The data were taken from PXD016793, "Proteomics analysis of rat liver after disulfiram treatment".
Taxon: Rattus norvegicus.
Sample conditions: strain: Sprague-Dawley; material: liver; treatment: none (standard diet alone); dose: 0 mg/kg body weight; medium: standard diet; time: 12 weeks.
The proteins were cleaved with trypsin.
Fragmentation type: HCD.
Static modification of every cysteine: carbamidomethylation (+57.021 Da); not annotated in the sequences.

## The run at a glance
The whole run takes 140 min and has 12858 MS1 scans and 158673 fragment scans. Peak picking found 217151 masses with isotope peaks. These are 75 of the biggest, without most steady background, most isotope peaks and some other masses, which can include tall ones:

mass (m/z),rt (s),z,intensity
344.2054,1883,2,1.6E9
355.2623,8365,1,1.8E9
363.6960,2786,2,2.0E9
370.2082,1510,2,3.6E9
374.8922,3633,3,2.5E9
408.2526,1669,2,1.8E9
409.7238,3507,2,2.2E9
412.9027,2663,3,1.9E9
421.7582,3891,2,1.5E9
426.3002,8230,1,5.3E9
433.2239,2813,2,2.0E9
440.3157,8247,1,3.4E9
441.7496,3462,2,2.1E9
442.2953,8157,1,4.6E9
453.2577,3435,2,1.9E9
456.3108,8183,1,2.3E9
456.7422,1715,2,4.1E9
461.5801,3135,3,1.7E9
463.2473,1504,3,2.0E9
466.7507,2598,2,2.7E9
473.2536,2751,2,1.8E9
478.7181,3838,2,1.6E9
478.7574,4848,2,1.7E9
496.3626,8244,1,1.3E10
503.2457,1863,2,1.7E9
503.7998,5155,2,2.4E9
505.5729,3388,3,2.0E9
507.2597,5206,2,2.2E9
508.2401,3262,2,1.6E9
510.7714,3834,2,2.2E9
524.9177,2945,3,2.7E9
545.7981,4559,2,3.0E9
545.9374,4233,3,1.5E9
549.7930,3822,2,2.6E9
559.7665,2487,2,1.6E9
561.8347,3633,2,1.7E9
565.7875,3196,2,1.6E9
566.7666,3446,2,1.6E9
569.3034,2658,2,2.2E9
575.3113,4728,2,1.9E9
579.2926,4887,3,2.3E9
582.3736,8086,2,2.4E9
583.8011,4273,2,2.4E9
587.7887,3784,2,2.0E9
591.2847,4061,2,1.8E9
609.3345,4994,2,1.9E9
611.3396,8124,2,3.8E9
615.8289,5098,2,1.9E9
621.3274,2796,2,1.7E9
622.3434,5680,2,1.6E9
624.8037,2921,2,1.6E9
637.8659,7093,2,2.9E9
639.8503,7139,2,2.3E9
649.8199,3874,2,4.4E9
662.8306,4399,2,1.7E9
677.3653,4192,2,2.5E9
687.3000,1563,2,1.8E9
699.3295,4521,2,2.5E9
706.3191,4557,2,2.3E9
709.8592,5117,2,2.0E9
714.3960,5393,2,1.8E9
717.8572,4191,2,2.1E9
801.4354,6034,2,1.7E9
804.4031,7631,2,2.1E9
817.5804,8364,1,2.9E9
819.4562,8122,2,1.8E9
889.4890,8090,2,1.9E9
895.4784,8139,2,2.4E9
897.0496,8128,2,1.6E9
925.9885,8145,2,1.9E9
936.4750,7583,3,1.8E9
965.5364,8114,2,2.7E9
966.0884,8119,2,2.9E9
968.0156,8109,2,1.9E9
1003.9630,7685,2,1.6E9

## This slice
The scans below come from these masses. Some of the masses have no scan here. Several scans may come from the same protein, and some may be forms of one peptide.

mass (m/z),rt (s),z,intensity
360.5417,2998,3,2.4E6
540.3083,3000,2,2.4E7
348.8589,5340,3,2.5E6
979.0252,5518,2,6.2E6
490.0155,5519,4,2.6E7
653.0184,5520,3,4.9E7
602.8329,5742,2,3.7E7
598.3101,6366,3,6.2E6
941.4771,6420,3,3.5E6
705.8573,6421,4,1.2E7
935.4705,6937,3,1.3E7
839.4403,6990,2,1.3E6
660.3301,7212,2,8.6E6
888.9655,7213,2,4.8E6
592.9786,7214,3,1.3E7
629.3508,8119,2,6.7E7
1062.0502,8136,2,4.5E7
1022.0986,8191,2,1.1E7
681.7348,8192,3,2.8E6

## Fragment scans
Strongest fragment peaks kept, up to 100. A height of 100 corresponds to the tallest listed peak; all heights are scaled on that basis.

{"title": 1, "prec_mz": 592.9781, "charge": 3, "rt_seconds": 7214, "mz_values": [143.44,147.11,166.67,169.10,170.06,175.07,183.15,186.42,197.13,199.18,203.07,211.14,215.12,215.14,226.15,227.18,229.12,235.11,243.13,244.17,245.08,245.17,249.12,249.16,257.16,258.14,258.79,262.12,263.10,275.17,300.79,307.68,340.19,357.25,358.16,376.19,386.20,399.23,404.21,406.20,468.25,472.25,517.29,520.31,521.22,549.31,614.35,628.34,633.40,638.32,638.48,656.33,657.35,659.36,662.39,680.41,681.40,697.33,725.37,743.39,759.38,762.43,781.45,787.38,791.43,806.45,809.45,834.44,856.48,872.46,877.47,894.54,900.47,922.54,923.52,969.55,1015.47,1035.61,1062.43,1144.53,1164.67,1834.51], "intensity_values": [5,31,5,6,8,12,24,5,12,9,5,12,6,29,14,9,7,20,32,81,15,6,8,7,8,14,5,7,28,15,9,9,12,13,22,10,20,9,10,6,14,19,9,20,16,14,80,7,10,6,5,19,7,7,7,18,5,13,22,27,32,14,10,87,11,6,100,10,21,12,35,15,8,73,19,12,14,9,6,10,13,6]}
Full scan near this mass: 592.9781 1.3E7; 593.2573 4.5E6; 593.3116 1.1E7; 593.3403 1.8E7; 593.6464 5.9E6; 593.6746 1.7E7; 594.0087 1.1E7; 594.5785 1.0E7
Best candidate: DSLRPSMIDELYLPK
P(correct): 0.99
Peak labels: 147.11: y1, 175.07: a2, 203.07: b2, 226.15: y2-H2O, 244.17: y2, 357.25: y3, 358.16: int(IDE), 406.20: int(ELY), 472.25: b4, 520.31: y4, 521.22: int(DELY), 628.34: a6, 633.40: y5, 638.32: b6-H2O, 656.33: b6, 759.38: a7, 762.43: y6, 787.38: b7, 872.46: a8, 877.47: y7, 900.47: b8, 1015.47: b9, 1144.53: b10
Further peaks fit a co-eluting peptide: EIRPALELLEPIEQK (3+), giving 243.13: b2, 275.17: y2, 399.23: b3, 404.21: y3, 614.35: y5, 680.41: b6, 743.39: y6, 809.45: b7, 856.48: y7, 922.54: b8, 1164.67: b10

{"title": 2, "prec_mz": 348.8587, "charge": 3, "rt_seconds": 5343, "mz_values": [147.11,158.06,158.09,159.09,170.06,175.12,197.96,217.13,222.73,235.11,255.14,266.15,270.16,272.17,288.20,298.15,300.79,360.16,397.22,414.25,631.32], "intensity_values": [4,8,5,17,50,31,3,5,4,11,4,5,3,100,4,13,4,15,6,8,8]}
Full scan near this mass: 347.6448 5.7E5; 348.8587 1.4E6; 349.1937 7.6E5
Best candidate: WKVPFDPR
P(correct): 0.98
Peak labels: 158.09: b2 2+, 159.09: imm(W), 175.12: y1, 255.14: y2-NH3, 272.17: y2, 298.15: b2-NH3, 360.16: int(PFD), 397.22: b3-NH3, 414.25: b3, 631.32: y5

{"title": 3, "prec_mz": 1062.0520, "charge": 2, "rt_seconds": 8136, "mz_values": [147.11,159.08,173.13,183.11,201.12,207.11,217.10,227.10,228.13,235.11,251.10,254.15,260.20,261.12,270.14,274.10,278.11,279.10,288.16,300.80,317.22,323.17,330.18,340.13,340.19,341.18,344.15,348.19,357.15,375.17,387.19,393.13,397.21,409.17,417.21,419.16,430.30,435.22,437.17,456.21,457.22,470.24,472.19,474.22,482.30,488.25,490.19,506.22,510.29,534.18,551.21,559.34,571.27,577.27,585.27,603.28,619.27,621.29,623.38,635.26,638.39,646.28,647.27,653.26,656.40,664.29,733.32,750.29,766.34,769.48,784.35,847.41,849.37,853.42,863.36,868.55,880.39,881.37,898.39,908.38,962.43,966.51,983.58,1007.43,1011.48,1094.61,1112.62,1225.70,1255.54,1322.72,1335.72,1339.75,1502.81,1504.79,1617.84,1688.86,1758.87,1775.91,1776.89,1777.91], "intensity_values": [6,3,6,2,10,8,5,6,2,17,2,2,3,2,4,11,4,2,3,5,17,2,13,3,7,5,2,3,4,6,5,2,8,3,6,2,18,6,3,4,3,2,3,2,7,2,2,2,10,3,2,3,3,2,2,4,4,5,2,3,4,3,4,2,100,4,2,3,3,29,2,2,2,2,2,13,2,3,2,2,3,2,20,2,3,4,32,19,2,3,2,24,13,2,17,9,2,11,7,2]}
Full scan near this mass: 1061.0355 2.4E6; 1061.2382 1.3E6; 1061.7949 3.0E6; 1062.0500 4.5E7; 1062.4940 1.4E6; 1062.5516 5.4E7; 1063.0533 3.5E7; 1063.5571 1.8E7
Best candidate: FSISADYNLEDVLPELGIK
P(correct): 0.99
Peak labels: 147.11: y1, 159.08: int(SA), 173.13: int(SI-CO), 183.11: int(SI-H2O), 201.12: int(SI), 207.11: a2, 217.10: b2-H2O, 227.10: int(PE), 228.13: int(NL), 235.11: b2, 251.10: int(DY-CO), 260.20: y2, 270.14: int(SIS-H2O), 274.10: int(SAD), 278.11: int(YN), 279.10: int(DY), 288.16: int(SIS), 317.22: y3, 330.18: b3-H2O, 340.19: int(LPE), 344.15: int(EDV), 348.19: b3, 387.19: int(ISAD), 397.21: int(PELG), 417.21: b4-H2O, 430.30: y4, 435.22: b4, 437.17: int(SADY), 488.25: b5-H2O, 510.29: int(PELGI), 559.34: y5, 603.28: b6-H2O, 621.29: b6, 638.39: y6-H2O, 656.40: y6, 766.34: b7-H2O, 769.48: y7, 784.35: b7, 868.55: y8, 880.39: b8-H2O, 881.37: b8-NH3, 898.39: b8, 983.58: y9, 1011.48: b9, 1094.61: y10-H2O, 1112.62: y10, 1225.70: y11, 1255.54: b11, 1322.72: y12-NH3, 1339.75: y12, 1502.81: y13, 1617.84: y14, 1688.86: y15, 1758.87: y16-NH3, 1775.91: y16

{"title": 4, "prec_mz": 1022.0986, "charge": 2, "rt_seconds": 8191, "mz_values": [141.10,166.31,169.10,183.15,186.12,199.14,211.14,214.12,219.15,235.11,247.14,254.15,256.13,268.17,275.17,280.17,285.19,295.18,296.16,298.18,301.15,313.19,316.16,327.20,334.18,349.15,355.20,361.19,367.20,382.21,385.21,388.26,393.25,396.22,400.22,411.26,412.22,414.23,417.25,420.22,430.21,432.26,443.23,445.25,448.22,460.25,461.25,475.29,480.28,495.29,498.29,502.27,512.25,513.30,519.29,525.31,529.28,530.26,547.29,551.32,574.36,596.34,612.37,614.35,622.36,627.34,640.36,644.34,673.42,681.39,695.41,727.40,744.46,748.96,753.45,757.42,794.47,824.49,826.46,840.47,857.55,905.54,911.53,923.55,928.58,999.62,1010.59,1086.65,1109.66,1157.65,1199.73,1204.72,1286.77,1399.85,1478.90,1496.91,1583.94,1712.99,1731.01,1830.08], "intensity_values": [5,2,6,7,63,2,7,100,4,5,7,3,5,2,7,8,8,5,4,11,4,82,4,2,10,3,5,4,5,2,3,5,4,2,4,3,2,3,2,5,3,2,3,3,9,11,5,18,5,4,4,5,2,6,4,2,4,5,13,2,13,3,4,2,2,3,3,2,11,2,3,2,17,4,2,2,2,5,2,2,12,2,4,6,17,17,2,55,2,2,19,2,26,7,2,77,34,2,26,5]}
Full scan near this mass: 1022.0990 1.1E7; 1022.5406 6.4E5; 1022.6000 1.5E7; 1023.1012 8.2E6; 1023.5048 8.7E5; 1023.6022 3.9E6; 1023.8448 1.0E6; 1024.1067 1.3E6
Best candidate: NVVFSPLSISAALAVVSLGAK
P(correct): 0.99
Peak labels: 183.15: int(PL-CO), 186.12: a2, 199.14: int(VV), 211.14: int(PL), 214.12: b2, 219.15: int(VF-CO), 235.11: int(FS), 247.14: int(VF), 275.17: y3, 280.17: int(SPL-H2O), 285.19: a3, 295.18: b3-H2O, 296.16: b3-NH3, 298.18: int(SPL), 313.19: b3, 316.16: int(VFS-H2O), 327.20: int(AALA), 334.18: int(VFS), 385.21: int(SPLS), 388.26: y4, 411.26: int(PLSI), 432.26: a4, 443.23: b4-NH3, 445.25: int(FSPL), 460.25: b4, 475.29: y5, 498.29: int(PLSIS), 519.29: a5, 529.28: b5-H2O, 530.26: b5-NH3, 547.29: b5, 574.36: y6, 644.34: b6, 673.42: y7, 744.46: y8, 748.96: y16 2+, 757.42: b7, 857.55: y9, 928.58: y10, 999.62: y11, 1086.65: y12, 1199.73: y13, 1286.77: y14, 1399.85: y15, 1478.90: y16-H2O, 1496.91: y16, 1583.94: y17, 1712.99: y18-H2O, 1731.01: y18, 1830.08: y19

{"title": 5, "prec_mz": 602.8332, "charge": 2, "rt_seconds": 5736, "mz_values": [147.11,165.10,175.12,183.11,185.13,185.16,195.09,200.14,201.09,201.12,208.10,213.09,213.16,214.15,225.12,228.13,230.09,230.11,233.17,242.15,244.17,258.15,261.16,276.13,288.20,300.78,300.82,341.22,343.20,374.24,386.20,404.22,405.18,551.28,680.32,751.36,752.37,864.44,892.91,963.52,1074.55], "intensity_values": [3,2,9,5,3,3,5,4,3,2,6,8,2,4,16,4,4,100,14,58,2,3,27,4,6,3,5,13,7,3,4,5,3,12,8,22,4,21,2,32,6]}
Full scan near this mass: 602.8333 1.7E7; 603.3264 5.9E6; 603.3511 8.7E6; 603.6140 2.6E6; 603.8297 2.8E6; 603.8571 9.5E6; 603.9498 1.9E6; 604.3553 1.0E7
Best candidate: LQVLAEFQEK
P(correct): 0.99
Peak labels: 147.11: y1, 185.13: int(LA), 185.16: int(VL-CO), 200.14: int(QV-CO), 201.09: int(AE), 213.16: int(VL), 214.15: a2, 225.12: b2-NH3, 228.13: int(QV), 242.15: b2, 258.15: y2-H2O, 276.13: int(FQ), 341.22: b3, 386.20: y3-H2O, 404.22: y3, 405.18: int(EFQ), 551.28: y4, 680.32: y5, 751.36: y6, 864.44: y7, 963.52: y8, 1074.55: y9-NH3

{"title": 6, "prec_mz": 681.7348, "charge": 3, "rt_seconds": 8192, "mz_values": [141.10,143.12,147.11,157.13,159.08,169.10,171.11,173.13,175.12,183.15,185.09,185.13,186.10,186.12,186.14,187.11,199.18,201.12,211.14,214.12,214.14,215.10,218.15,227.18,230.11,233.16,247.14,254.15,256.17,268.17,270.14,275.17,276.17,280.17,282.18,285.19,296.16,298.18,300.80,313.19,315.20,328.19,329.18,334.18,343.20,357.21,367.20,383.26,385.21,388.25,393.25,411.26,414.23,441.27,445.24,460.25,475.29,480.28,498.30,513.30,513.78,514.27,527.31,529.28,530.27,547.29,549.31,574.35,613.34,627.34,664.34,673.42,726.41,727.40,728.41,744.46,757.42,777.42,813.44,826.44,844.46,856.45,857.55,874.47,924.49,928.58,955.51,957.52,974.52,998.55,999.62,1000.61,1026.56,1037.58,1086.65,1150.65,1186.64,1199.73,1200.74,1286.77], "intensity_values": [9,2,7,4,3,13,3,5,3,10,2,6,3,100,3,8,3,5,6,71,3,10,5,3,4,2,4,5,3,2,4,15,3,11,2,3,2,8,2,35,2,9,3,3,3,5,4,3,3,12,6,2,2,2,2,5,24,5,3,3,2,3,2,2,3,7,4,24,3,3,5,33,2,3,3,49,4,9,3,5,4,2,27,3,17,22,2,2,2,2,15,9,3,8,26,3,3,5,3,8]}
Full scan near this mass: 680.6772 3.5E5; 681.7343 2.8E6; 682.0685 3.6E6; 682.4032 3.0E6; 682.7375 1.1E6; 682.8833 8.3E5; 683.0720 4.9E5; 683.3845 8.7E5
Same neutral mass as scan 4, in a different charge state and at about the same time. Shared peaks include scan 4's y7, y8, y9, y10, y11, y12, y13 and y14.
Best candidate: NVVFSPLSISAALAVVSLGAK
P(correct): 0.99
Peak labels: 143.12: int(AV-CO), 147.11: y1, 157.13: int(AL-CO), 159.08: int(SA), 169.10: int(VS-H2O), 171.11: int(AV), 183.15: int(PL-CO), 185.09: int(SP), 185.13: int(AL), 186.12: a2, 187.11: int(VS), 201.12: y2-NH3, 211.14: int(PL), 214.12: b2, 218.15: y2, 230.11: int(SAA), 247.14: int(VF), 256.17: int(AAL), 275.17: y3, 280.17: int(SPL-H2O), 285.19: a3, 296.16: b3-NH3, 298.18: int(SPL), 313.19: b3, 329.18: int(SLGA), 334.18: int(VFS), 343.20: int(ISAA), 357.21: int(AVVS), 383.26: int(LAVV), 385.21: int(SPLS), 388.25: y4, 411.26: int(PLSI), 445.24: int(FSPL), 460.25: b4, 475.29: y5, 498.30: int(PLSIS), 529.28: b5-H2O, 547.29: b5, 574.35: y6, 673.42: y7, 744.46: y8, 757.42: b7, 826.44: b8-H2O, 844.46: b8, 857.55: y9, 928.58: y10, 999.62: y11, 1026.56: b10-H2O, 1086.65: y12, 1186.64: b12, 1199.73: y13, 1286.77: y14

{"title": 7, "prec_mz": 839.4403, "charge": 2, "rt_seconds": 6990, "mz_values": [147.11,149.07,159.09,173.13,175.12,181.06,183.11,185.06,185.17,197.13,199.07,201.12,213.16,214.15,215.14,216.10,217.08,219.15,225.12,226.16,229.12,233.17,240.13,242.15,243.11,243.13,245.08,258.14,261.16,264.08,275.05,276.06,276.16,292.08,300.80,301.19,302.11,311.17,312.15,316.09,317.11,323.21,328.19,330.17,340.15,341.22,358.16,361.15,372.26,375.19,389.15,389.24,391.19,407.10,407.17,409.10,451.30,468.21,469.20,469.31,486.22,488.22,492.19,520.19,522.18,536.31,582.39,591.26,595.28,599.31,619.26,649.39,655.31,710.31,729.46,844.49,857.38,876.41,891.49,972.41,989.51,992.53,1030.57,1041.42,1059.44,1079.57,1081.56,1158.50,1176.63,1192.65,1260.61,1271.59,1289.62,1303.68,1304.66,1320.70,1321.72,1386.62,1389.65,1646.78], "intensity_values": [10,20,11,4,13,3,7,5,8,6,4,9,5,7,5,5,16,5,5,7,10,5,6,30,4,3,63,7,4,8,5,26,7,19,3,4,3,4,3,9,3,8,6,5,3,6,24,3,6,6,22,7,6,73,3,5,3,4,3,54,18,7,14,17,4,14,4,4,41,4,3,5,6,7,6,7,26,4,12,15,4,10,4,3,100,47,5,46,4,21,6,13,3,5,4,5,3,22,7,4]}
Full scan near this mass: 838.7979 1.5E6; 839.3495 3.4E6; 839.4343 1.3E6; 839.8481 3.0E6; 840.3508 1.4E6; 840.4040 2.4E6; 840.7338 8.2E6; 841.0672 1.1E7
Best candidate: DEIQISTGNALFIEK
P(correct): 0.99
Peak labels: 147.11: y1, 217.08: a2, 243.11: int(GNA), 245.08: b2, 258.14: y2-H2O, 276.16: y2, 330.17: a3, 340.15: b3-H2O, 358.16: b3, 389.24: y3, 468.21: b4-H2O, 469.20: b4-NH3, 486.22: b4, 536.31: y4, 599.31: b5, 649.39: y5, 891.49: y8, 992.53: y9, 1079.57: y10, 1192.65: y11, 1289.62: b12, 1303.68: y12-NH3, 1320.70: y12
Further peaks fit a co-eluting peptide: MCDLVSDFDGFSER (2+), giving 175.12: y1, 292.08: b2, 391.19: y3, 407.10: b3, 520.19: b4, 595.28: y5, 619.26: b5, 710.31: y6, 857.38: y7, 972.41: y8, 1059.44: y9, 1158.50: y10, 1271.59: y11, 1386.62: y12

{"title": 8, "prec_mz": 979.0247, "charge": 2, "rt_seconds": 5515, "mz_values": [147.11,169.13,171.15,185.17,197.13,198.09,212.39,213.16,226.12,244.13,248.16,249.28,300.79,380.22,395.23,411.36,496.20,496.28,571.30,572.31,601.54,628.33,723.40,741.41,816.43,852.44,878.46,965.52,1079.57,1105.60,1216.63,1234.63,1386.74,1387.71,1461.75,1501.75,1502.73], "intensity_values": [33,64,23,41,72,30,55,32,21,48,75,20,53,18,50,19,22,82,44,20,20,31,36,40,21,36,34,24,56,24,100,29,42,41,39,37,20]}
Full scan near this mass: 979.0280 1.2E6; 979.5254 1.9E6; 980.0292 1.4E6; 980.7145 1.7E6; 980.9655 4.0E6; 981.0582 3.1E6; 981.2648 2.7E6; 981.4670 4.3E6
Best candidate: VIDKDGIHNLENITFTK
P(correct): 0.99
Peak labels: 147.11: y1, 185.17: a2, 213.16: b2, 244.13: int(DK), 248.16: y2, 395.23: y3, 496.28: y4, 571.30: b5, 628.33: b6, 723.40: y6, 741.41: b7, 852.44: y7, 878.46: b8, 965.52: y8, 1079.57: y9, 1105.60: b10, 1216.63: y10, 1234.63: b11, 1386.74: y12, 1461.75: b13, 1501.75: y13

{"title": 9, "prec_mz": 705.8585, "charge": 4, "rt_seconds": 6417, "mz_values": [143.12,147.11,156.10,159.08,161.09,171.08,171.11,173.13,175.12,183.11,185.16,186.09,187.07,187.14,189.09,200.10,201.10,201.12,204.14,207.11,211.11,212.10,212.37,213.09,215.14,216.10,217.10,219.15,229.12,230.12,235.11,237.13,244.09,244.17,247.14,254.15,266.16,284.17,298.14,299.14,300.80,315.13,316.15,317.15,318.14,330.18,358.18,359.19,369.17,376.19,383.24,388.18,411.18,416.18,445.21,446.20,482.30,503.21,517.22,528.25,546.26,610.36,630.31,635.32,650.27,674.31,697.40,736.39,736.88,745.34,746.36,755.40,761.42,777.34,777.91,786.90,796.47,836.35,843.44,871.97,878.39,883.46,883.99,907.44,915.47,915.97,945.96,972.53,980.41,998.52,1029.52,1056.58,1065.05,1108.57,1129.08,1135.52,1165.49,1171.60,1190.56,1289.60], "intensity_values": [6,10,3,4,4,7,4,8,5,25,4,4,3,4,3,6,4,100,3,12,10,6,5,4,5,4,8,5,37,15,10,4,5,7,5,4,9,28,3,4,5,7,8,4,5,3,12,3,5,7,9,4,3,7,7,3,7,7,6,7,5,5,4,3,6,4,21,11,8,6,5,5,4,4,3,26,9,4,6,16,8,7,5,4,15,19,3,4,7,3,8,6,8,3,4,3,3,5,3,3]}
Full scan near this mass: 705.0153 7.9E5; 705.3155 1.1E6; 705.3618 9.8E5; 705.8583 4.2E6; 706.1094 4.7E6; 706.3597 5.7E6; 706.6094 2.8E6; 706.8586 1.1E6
Best candidate: EVFSTQADLSGITGDKDLM[+15.9949]VSQVVHK
P(correct): 0.99
Peak labels: 143.12: int(GI-CO), 147.11: y1, 159.08: int(TG), 161.09: int(ST-CO), 171.08: int(ST-H2O), 171.11: int(GI), 187.07: int(AD), 187.14: int(IT-CO), 189.09: int(ST), 200.10: int(QA), 201.12: a2, 207.11: int(FS-CO), 211.11: b2-H2O, 212.10: int(TQ-H2O), 215.14: int(IT), 216.10: int(SQ), 217.10: int(FS-H2O), 219.15: int(VF-CO), 229.12: b2, 230.12: int(TQ), 235.11: int(FS), 237.13: int(VH), 247.14: int(VF), 266.16: y7 3+, 284.17: y2, 298.14: int(DLS-H2O), 299.14: int(STQ-H2O), 315.13: int(QAD), 316.15: int(DLS), 317.15: int(STQ), 358.18: b3-H2O, 359.19: int(SGIT), 376.19: b3, 383.24: y3, 388.18: int(STQA), 416.18: int(TQAD), 445.21: b4-H2O, 482.30: y4, 546.26: b5-H2O, 610.36: y5, 674.31: b6-H2O, 697.40: y6, 736.39: y13 2+, 777.91: y14-H2O 2+, 786.90: y14 2+, 796.47: y7, 843.44: y15 2+, 871.97: y16 2+, 878.39: b8, 915.47: y17 2+, 915.97: y17 2+ isotope, 1029.52: y19 2+, 1056.58: y9, 1065.05: y20 2+, 1129.08: y21 2+, 1135.52: b11, 1171.60: y10

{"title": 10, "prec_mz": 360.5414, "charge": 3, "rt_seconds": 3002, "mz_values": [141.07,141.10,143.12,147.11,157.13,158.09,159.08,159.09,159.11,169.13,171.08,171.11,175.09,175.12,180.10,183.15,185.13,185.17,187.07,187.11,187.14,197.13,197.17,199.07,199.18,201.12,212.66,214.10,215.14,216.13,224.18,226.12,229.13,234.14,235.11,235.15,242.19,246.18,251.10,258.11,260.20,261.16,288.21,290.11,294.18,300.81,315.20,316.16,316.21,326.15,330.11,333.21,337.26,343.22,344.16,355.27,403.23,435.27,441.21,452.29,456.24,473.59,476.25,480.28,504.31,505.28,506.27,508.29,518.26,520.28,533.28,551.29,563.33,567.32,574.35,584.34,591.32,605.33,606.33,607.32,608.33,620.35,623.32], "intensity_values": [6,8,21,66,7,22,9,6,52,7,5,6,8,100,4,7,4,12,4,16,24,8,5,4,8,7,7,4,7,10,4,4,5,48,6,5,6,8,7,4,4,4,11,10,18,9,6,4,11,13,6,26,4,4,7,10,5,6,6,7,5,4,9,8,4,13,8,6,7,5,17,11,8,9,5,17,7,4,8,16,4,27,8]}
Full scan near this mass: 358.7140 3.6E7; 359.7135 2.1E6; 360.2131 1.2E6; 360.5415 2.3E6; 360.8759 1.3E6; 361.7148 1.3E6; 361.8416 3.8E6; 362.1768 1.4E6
Best candidate: KLINDYVSK
P(correct): 0.99
Peak labels: 147.11: y1, 169.13: b3-H2O 2+, 216.13: y2-H2O, 224.18: b2-H2O, 234.14: y2, 242.19: b2, 315.20: y3-H2O, 333.21: y3, 337.26: b3-H2O, 355.27: b3, 452.29: b4-NH3, 456.24: int(LIND), 567.32: b5-NH3, 584.34: b5

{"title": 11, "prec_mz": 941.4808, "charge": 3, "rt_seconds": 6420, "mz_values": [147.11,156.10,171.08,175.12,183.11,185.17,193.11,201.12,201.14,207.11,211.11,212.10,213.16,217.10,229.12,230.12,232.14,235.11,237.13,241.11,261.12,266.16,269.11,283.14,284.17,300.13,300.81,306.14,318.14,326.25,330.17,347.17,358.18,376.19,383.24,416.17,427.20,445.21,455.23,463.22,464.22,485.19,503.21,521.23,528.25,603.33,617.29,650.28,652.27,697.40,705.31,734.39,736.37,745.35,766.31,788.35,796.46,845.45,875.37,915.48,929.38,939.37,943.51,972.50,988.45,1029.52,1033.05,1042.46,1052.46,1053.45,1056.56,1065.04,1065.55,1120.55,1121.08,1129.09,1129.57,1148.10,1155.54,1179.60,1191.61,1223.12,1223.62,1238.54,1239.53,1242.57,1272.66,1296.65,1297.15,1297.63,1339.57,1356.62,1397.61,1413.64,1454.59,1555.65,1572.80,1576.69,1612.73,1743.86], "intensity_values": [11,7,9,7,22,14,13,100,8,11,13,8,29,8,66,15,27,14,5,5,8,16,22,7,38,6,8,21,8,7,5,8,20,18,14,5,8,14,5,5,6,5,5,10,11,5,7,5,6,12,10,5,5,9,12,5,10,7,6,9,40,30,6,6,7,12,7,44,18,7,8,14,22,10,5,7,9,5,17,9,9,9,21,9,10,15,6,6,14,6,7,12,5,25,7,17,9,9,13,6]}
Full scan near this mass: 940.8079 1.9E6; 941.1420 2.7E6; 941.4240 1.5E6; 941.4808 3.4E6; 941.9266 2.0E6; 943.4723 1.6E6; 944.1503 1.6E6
Best candidate: EVFSTQADLSGITGDKDLM[+15.9949]VSQVVHK selected as M+2
P(correct): 0.99
Peak labels: 147.11: y1, 201.12: a2, 211.11: b2-H2O, 229.12: b2, 266.16: y2-H2O, 284.17: y2, 358.18: b3-H2O, 376.19: b3, 383.24: y3, 416.17: int(TQAD), 445.21: b4-H2O, 463.22: b4, 697.40: y6, 736.37: y13 2+, 745.35: b7-H2O, 796.46: y7, 915.48: y17 2+, 943.51: y8, 1029.52: y19 2+, 1033.05: y20-CH4SO 2+, 1056.56: y20-NH3 2+, 1065.04: y20 2+, 1065.55: y20 2+ isotope, 1120.55: y21-NH3 2+, 1129.09: y21 2+, 1179.60: y22 2+, 1223.12: y23 2+, 1223.62: y23 2+ isotope, 1296.65: y24 2+, 1297.15: y24 2+ isotope, 1572.80: y14

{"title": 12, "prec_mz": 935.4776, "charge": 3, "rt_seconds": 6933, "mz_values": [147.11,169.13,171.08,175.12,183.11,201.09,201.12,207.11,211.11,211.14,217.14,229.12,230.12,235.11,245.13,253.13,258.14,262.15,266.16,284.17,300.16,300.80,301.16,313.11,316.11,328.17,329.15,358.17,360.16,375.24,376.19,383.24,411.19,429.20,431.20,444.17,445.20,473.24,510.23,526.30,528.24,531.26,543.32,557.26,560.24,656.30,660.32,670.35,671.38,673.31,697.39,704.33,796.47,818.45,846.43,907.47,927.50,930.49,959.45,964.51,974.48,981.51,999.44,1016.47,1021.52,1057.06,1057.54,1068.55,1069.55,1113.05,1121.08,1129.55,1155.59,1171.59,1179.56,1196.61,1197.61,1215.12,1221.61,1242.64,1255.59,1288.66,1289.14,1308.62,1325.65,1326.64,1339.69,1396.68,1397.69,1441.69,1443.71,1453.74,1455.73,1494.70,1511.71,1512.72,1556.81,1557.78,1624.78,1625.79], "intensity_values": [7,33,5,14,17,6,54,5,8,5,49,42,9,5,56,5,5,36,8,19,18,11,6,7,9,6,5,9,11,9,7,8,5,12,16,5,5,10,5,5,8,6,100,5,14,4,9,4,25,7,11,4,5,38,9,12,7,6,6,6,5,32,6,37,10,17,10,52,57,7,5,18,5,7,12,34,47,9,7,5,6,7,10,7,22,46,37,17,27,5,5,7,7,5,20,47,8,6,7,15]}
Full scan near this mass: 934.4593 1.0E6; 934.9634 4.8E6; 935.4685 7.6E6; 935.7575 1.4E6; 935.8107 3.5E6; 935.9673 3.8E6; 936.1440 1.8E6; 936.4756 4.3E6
Relative to scan 9, this peptide measures about 15.99 Da lighter. The peaks in common include that scan's b2, b3, y1, y2, y3, y6 and y7. Shifted by that mass, divided by the ion's charge: scan 9's y17 2+ to 907.47, y19 2+ to 1021.52, y20 2+ to 1057.06, y21 2+ to 1121.08.
Best candidate: EVFSTQADLSGITGDKDLMVSQVVHK
P(correct): 0.99
Peak labels: 147.11: y1, 201.12: a2, 211.11: b2-H2O, 229.12: b2, 266.16: y2-H2O, 284.17: y2, 358.17: b3-H2O, 376.19: b3, 383.24: y3, 445.20: b4-H2O, 697.39: y6, 796.47: y7, 907.47: y17 2+, 927.50: y8, 1021.52: y19 2+, 1057.06: y20 2+, 1121.08: y21 2+, 1171.59: y22 2+, 1215.12: y23 2+, 1288.66: y24 2+, 1455.73: y13, 1556.81: y14
Further peaks fit a co-eluting peptide: LMIDAEQSYFQPAISR (2+), giving 175.12: y1, 245.13: b2, 262.15: y2, 375.24: y3, 473.24: b4, 543.32: y5, 671.38: y6, 818.45: y7, 981.51: y8, 1068.55: y9, 1196.61: y10, 1325.65: y11, 1396.68: y12, 1494.70: b13, 1511.71: y13, 1624.78: y14

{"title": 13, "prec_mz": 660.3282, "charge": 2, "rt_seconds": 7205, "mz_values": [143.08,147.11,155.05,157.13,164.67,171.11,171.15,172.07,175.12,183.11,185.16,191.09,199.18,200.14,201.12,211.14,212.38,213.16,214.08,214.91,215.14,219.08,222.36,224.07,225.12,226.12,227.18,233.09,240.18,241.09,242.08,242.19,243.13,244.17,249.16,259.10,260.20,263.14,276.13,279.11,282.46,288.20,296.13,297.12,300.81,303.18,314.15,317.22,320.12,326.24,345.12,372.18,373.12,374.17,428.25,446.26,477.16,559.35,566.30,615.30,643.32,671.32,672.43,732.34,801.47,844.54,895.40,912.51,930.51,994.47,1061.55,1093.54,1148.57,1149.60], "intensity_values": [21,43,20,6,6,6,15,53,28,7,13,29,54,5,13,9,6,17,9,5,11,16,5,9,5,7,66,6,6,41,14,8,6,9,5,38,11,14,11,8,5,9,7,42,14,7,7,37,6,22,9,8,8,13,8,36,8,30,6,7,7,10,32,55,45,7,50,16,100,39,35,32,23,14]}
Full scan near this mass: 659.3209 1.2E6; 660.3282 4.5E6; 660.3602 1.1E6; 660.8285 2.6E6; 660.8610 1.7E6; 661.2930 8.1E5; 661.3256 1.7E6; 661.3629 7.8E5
Best candidate: GNSMEEILEGLK
P(correct): 0.99
Peak labels: 147.11: y1, 155.05: b2-NH3, 171.11: int(GL), 172.07: b2, 191.09: int(SM-CO), 199.18: int(IL-CO), 215.14: int(EI-CO), 219.08: int(SM), 225.12: int(EI-H2O), 227.18: int(IL), 241.09: b3-H2O, 242.08: b3-NH3, 242.19: y2-H2O, 243.13: int(EI), 259.10: b3, 260.20: y2, 317.22: y3, 372.18: int(EEI), 373.12: b4-NH3, 428.25: y4-H2O, 446.26: y4, 477.16: int(SMEE), 559.35: y5, 672.43: y6, 801.47: y7, 912.51: y8-H2O, 930.51: y8, 1061.55: y9, 1148.57: y10

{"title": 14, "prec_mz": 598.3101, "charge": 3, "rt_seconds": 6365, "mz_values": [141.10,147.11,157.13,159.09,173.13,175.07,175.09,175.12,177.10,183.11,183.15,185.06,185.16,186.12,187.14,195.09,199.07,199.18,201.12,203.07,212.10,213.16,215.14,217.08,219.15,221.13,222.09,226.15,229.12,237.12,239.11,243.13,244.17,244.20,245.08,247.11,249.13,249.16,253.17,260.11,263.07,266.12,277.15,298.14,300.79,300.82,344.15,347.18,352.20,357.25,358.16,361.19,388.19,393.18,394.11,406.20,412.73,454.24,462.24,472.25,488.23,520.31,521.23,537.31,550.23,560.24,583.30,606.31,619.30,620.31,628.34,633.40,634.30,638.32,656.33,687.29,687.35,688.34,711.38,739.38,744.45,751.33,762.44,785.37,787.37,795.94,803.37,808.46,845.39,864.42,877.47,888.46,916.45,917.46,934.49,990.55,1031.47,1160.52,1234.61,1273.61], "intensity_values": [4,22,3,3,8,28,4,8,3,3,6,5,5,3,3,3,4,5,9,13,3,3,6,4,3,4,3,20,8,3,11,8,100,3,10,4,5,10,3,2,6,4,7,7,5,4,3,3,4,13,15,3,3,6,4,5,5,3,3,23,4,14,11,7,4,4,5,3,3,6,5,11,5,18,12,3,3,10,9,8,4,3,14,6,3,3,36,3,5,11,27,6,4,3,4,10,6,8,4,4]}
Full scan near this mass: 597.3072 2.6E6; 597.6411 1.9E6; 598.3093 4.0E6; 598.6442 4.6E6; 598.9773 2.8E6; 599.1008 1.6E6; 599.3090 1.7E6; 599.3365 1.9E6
Relative to scan 1, this peptide measures about 16.00 Da heavier. Recurring here: scan 1's b6, y1, y2, y3, y4, y5, y6 and y7. Shifted by that mass: scan 1's b7 to 803.37, b8 to 916.45, b9 to 1031.47, b10 to 1160.52.
Best candidate: DSLRPSM[+15.9949]IDELYLPK
P(correct): 0.99
Peak labels: 147.11: y1, 173.13: int(SL-CO), 175.07: a2, 183.11: int(SL-H2O), 185.06: b2-H2O, 201.12: int(SL), 203.07: b2, 215.14: int(EL-CO), 217.08: int(DE-CO), 226.15: y2-H2O, 229.12: int(ID), 243.13: int(EL), 244.17: y2, 245.08: int(DE), 249.16: int(LY-CO), 277.15: int(LY), 298.14: b3-H2O, 357.25: y3, 358.16: int(IDE), 393.18: b7-H2O 2+, 406.20: int(ELY), 454.24: b4-H2O, 472.25: b4, 488.23: int(RPSM[+15.9949]), 520.31: y4, 521.23: int(DELY), 560.24: int(PSM[+15.9949]ID), 633.40: y5, 638.32: b6-H2O, 656.33: b6, 739.38: y12 2+, 762.44: y6, 785.37: b7-H2O, 795.94: y13 2+, 803.37: b7, 877.47: y7, 888.46: a8, 916.45: b8, 990.55: y8, 1031.47: b9, 1160.52: b10, 1273.61: b11

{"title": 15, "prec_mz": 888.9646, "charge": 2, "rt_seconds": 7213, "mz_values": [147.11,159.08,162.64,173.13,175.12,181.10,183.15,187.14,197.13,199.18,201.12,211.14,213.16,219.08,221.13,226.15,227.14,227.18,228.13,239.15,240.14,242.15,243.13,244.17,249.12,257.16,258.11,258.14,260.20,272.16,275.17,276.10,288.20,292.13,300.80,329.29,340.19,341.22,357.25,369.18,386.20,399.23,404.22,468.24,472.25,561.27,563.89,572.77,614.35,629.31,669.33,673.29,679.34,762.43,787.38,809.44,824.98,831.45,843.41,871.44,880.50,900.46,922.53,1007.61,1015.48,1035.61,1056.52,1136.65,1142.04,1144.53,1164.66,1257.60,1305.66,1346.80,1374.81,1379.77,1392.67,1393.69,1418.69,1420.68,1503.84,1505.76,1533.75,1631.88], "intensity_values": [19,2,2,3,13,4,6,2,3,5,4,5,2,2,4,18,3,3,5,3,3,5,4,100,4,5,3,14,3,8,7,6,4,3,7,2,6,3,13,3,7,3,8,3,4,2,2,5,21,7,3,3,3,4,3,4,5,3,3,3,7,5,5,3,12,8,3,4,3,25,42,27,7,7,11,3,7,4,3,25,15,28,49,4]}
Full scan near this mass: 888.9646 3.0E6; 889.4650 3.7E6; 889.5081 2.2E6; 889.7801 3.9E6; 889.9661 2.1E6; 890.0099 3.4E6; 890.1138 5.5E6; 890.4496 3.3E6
The same neutral mass as scan 1, at another charge and at about the same time. Recurring here: scan 1's b7, b8, b9, b10, y1, y2, y3 and y6.
Best candidate: DSLRPSMIDELYLPK
P(correct): 0.99
Peak labels: 147.11: y1, 173.13: int(SL-CO), 183.15: int(LP-CO), 201.12: int(SL), 211.14: int(LP), 219.08: int(SM), 226.15: y2-H2O, 227.14: y2-NH3, 244.17: y2, 357.25: y3, 472.25: b4, 572.77: b10 2+, 629.31: b11 2+, 673.29: int(PSMIDE), 762.43: y6, 787.38: b7, 831.45: y14 2+, 900.46: b8, 1015.48: b9, 1144.53: b10, 1257.60: b11, 1305.66: y11, 1420.68: b12, 1505.76: a13, 1533.75: b13
Further peaks fit a co-eluting peptide: EIRPALELLEPIEQK (2+), giving 243.13: b2, 275.17: y2, 399.23: b3, 404.22: y3, 614.35: y5, 1035.61: b9, 1164.66: b10, 1503.84: b13

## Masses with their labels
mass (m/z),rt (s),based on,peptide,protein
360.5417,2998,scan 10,KLINDYVSK,Serpina3n
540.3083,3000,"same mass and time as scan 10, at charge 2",KLINDYVSK,Serpina3n
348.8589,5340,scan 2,WKVPFDPR,Serpina3n
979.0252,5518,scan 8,VIDKDGIHNLENITFTK,Psmb2
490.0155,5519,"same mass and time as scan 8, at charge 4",VIDKDGIHNLENITFTK,Psmb2
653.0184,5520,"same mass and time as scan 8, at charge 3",VIDKDGIHNLENITFTK,Psmb2
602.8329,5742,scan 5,LQVLAEFQEK,Serpina3n (or a close relative)
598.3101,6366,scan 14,DSLRPSM[+15.9949]IDELYLPK,Serpina3n
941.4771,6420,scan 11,EVFSTQADLSGITGDKDLM[+15.9949]VSQVVHK selected as M+2,Serpina3n
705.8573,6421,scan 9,EVFSTQADLSGITGDKDLM[+15.9949]VSQVVHK,Serpina3n
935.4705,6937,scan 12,EVFSTQADLSGITGDKDLMVSQVVHK,Serpina3n
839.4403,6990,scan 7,DEIQISTGNALFIEK,Serpina3n
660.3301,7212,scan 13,GNSMEEILEGLK,Serpina3n
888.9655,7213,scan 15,DSLRPSMIDELYLPK,Serpina3n
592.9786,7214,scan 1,DSLRPSMIDELYLPK,Serpina3n
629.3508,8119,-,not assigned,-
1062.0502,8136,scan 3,FSISADYNLEDVLPELGIK,Serpina3n
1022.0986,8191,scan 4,NVVFSPLSISAALAVVSLGAK,Serpina3n
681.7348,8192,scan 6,NVVFSPLSISAALAVVSLGAK,Serpina3n

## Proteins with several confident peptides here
- Scans 1, 2, 3, 4, 5, 6, 7, 9, 10, 11, 12, 13, 14 and 15: 9 peptides of Serine protease inhibitor A3N (Serpina3n, P09006). These scans cover residues 70-102, 129-143, 145-154, 176-184, 215-222 and 299-358 of its 418 residues. 1 of the peptides could also come from a close relative.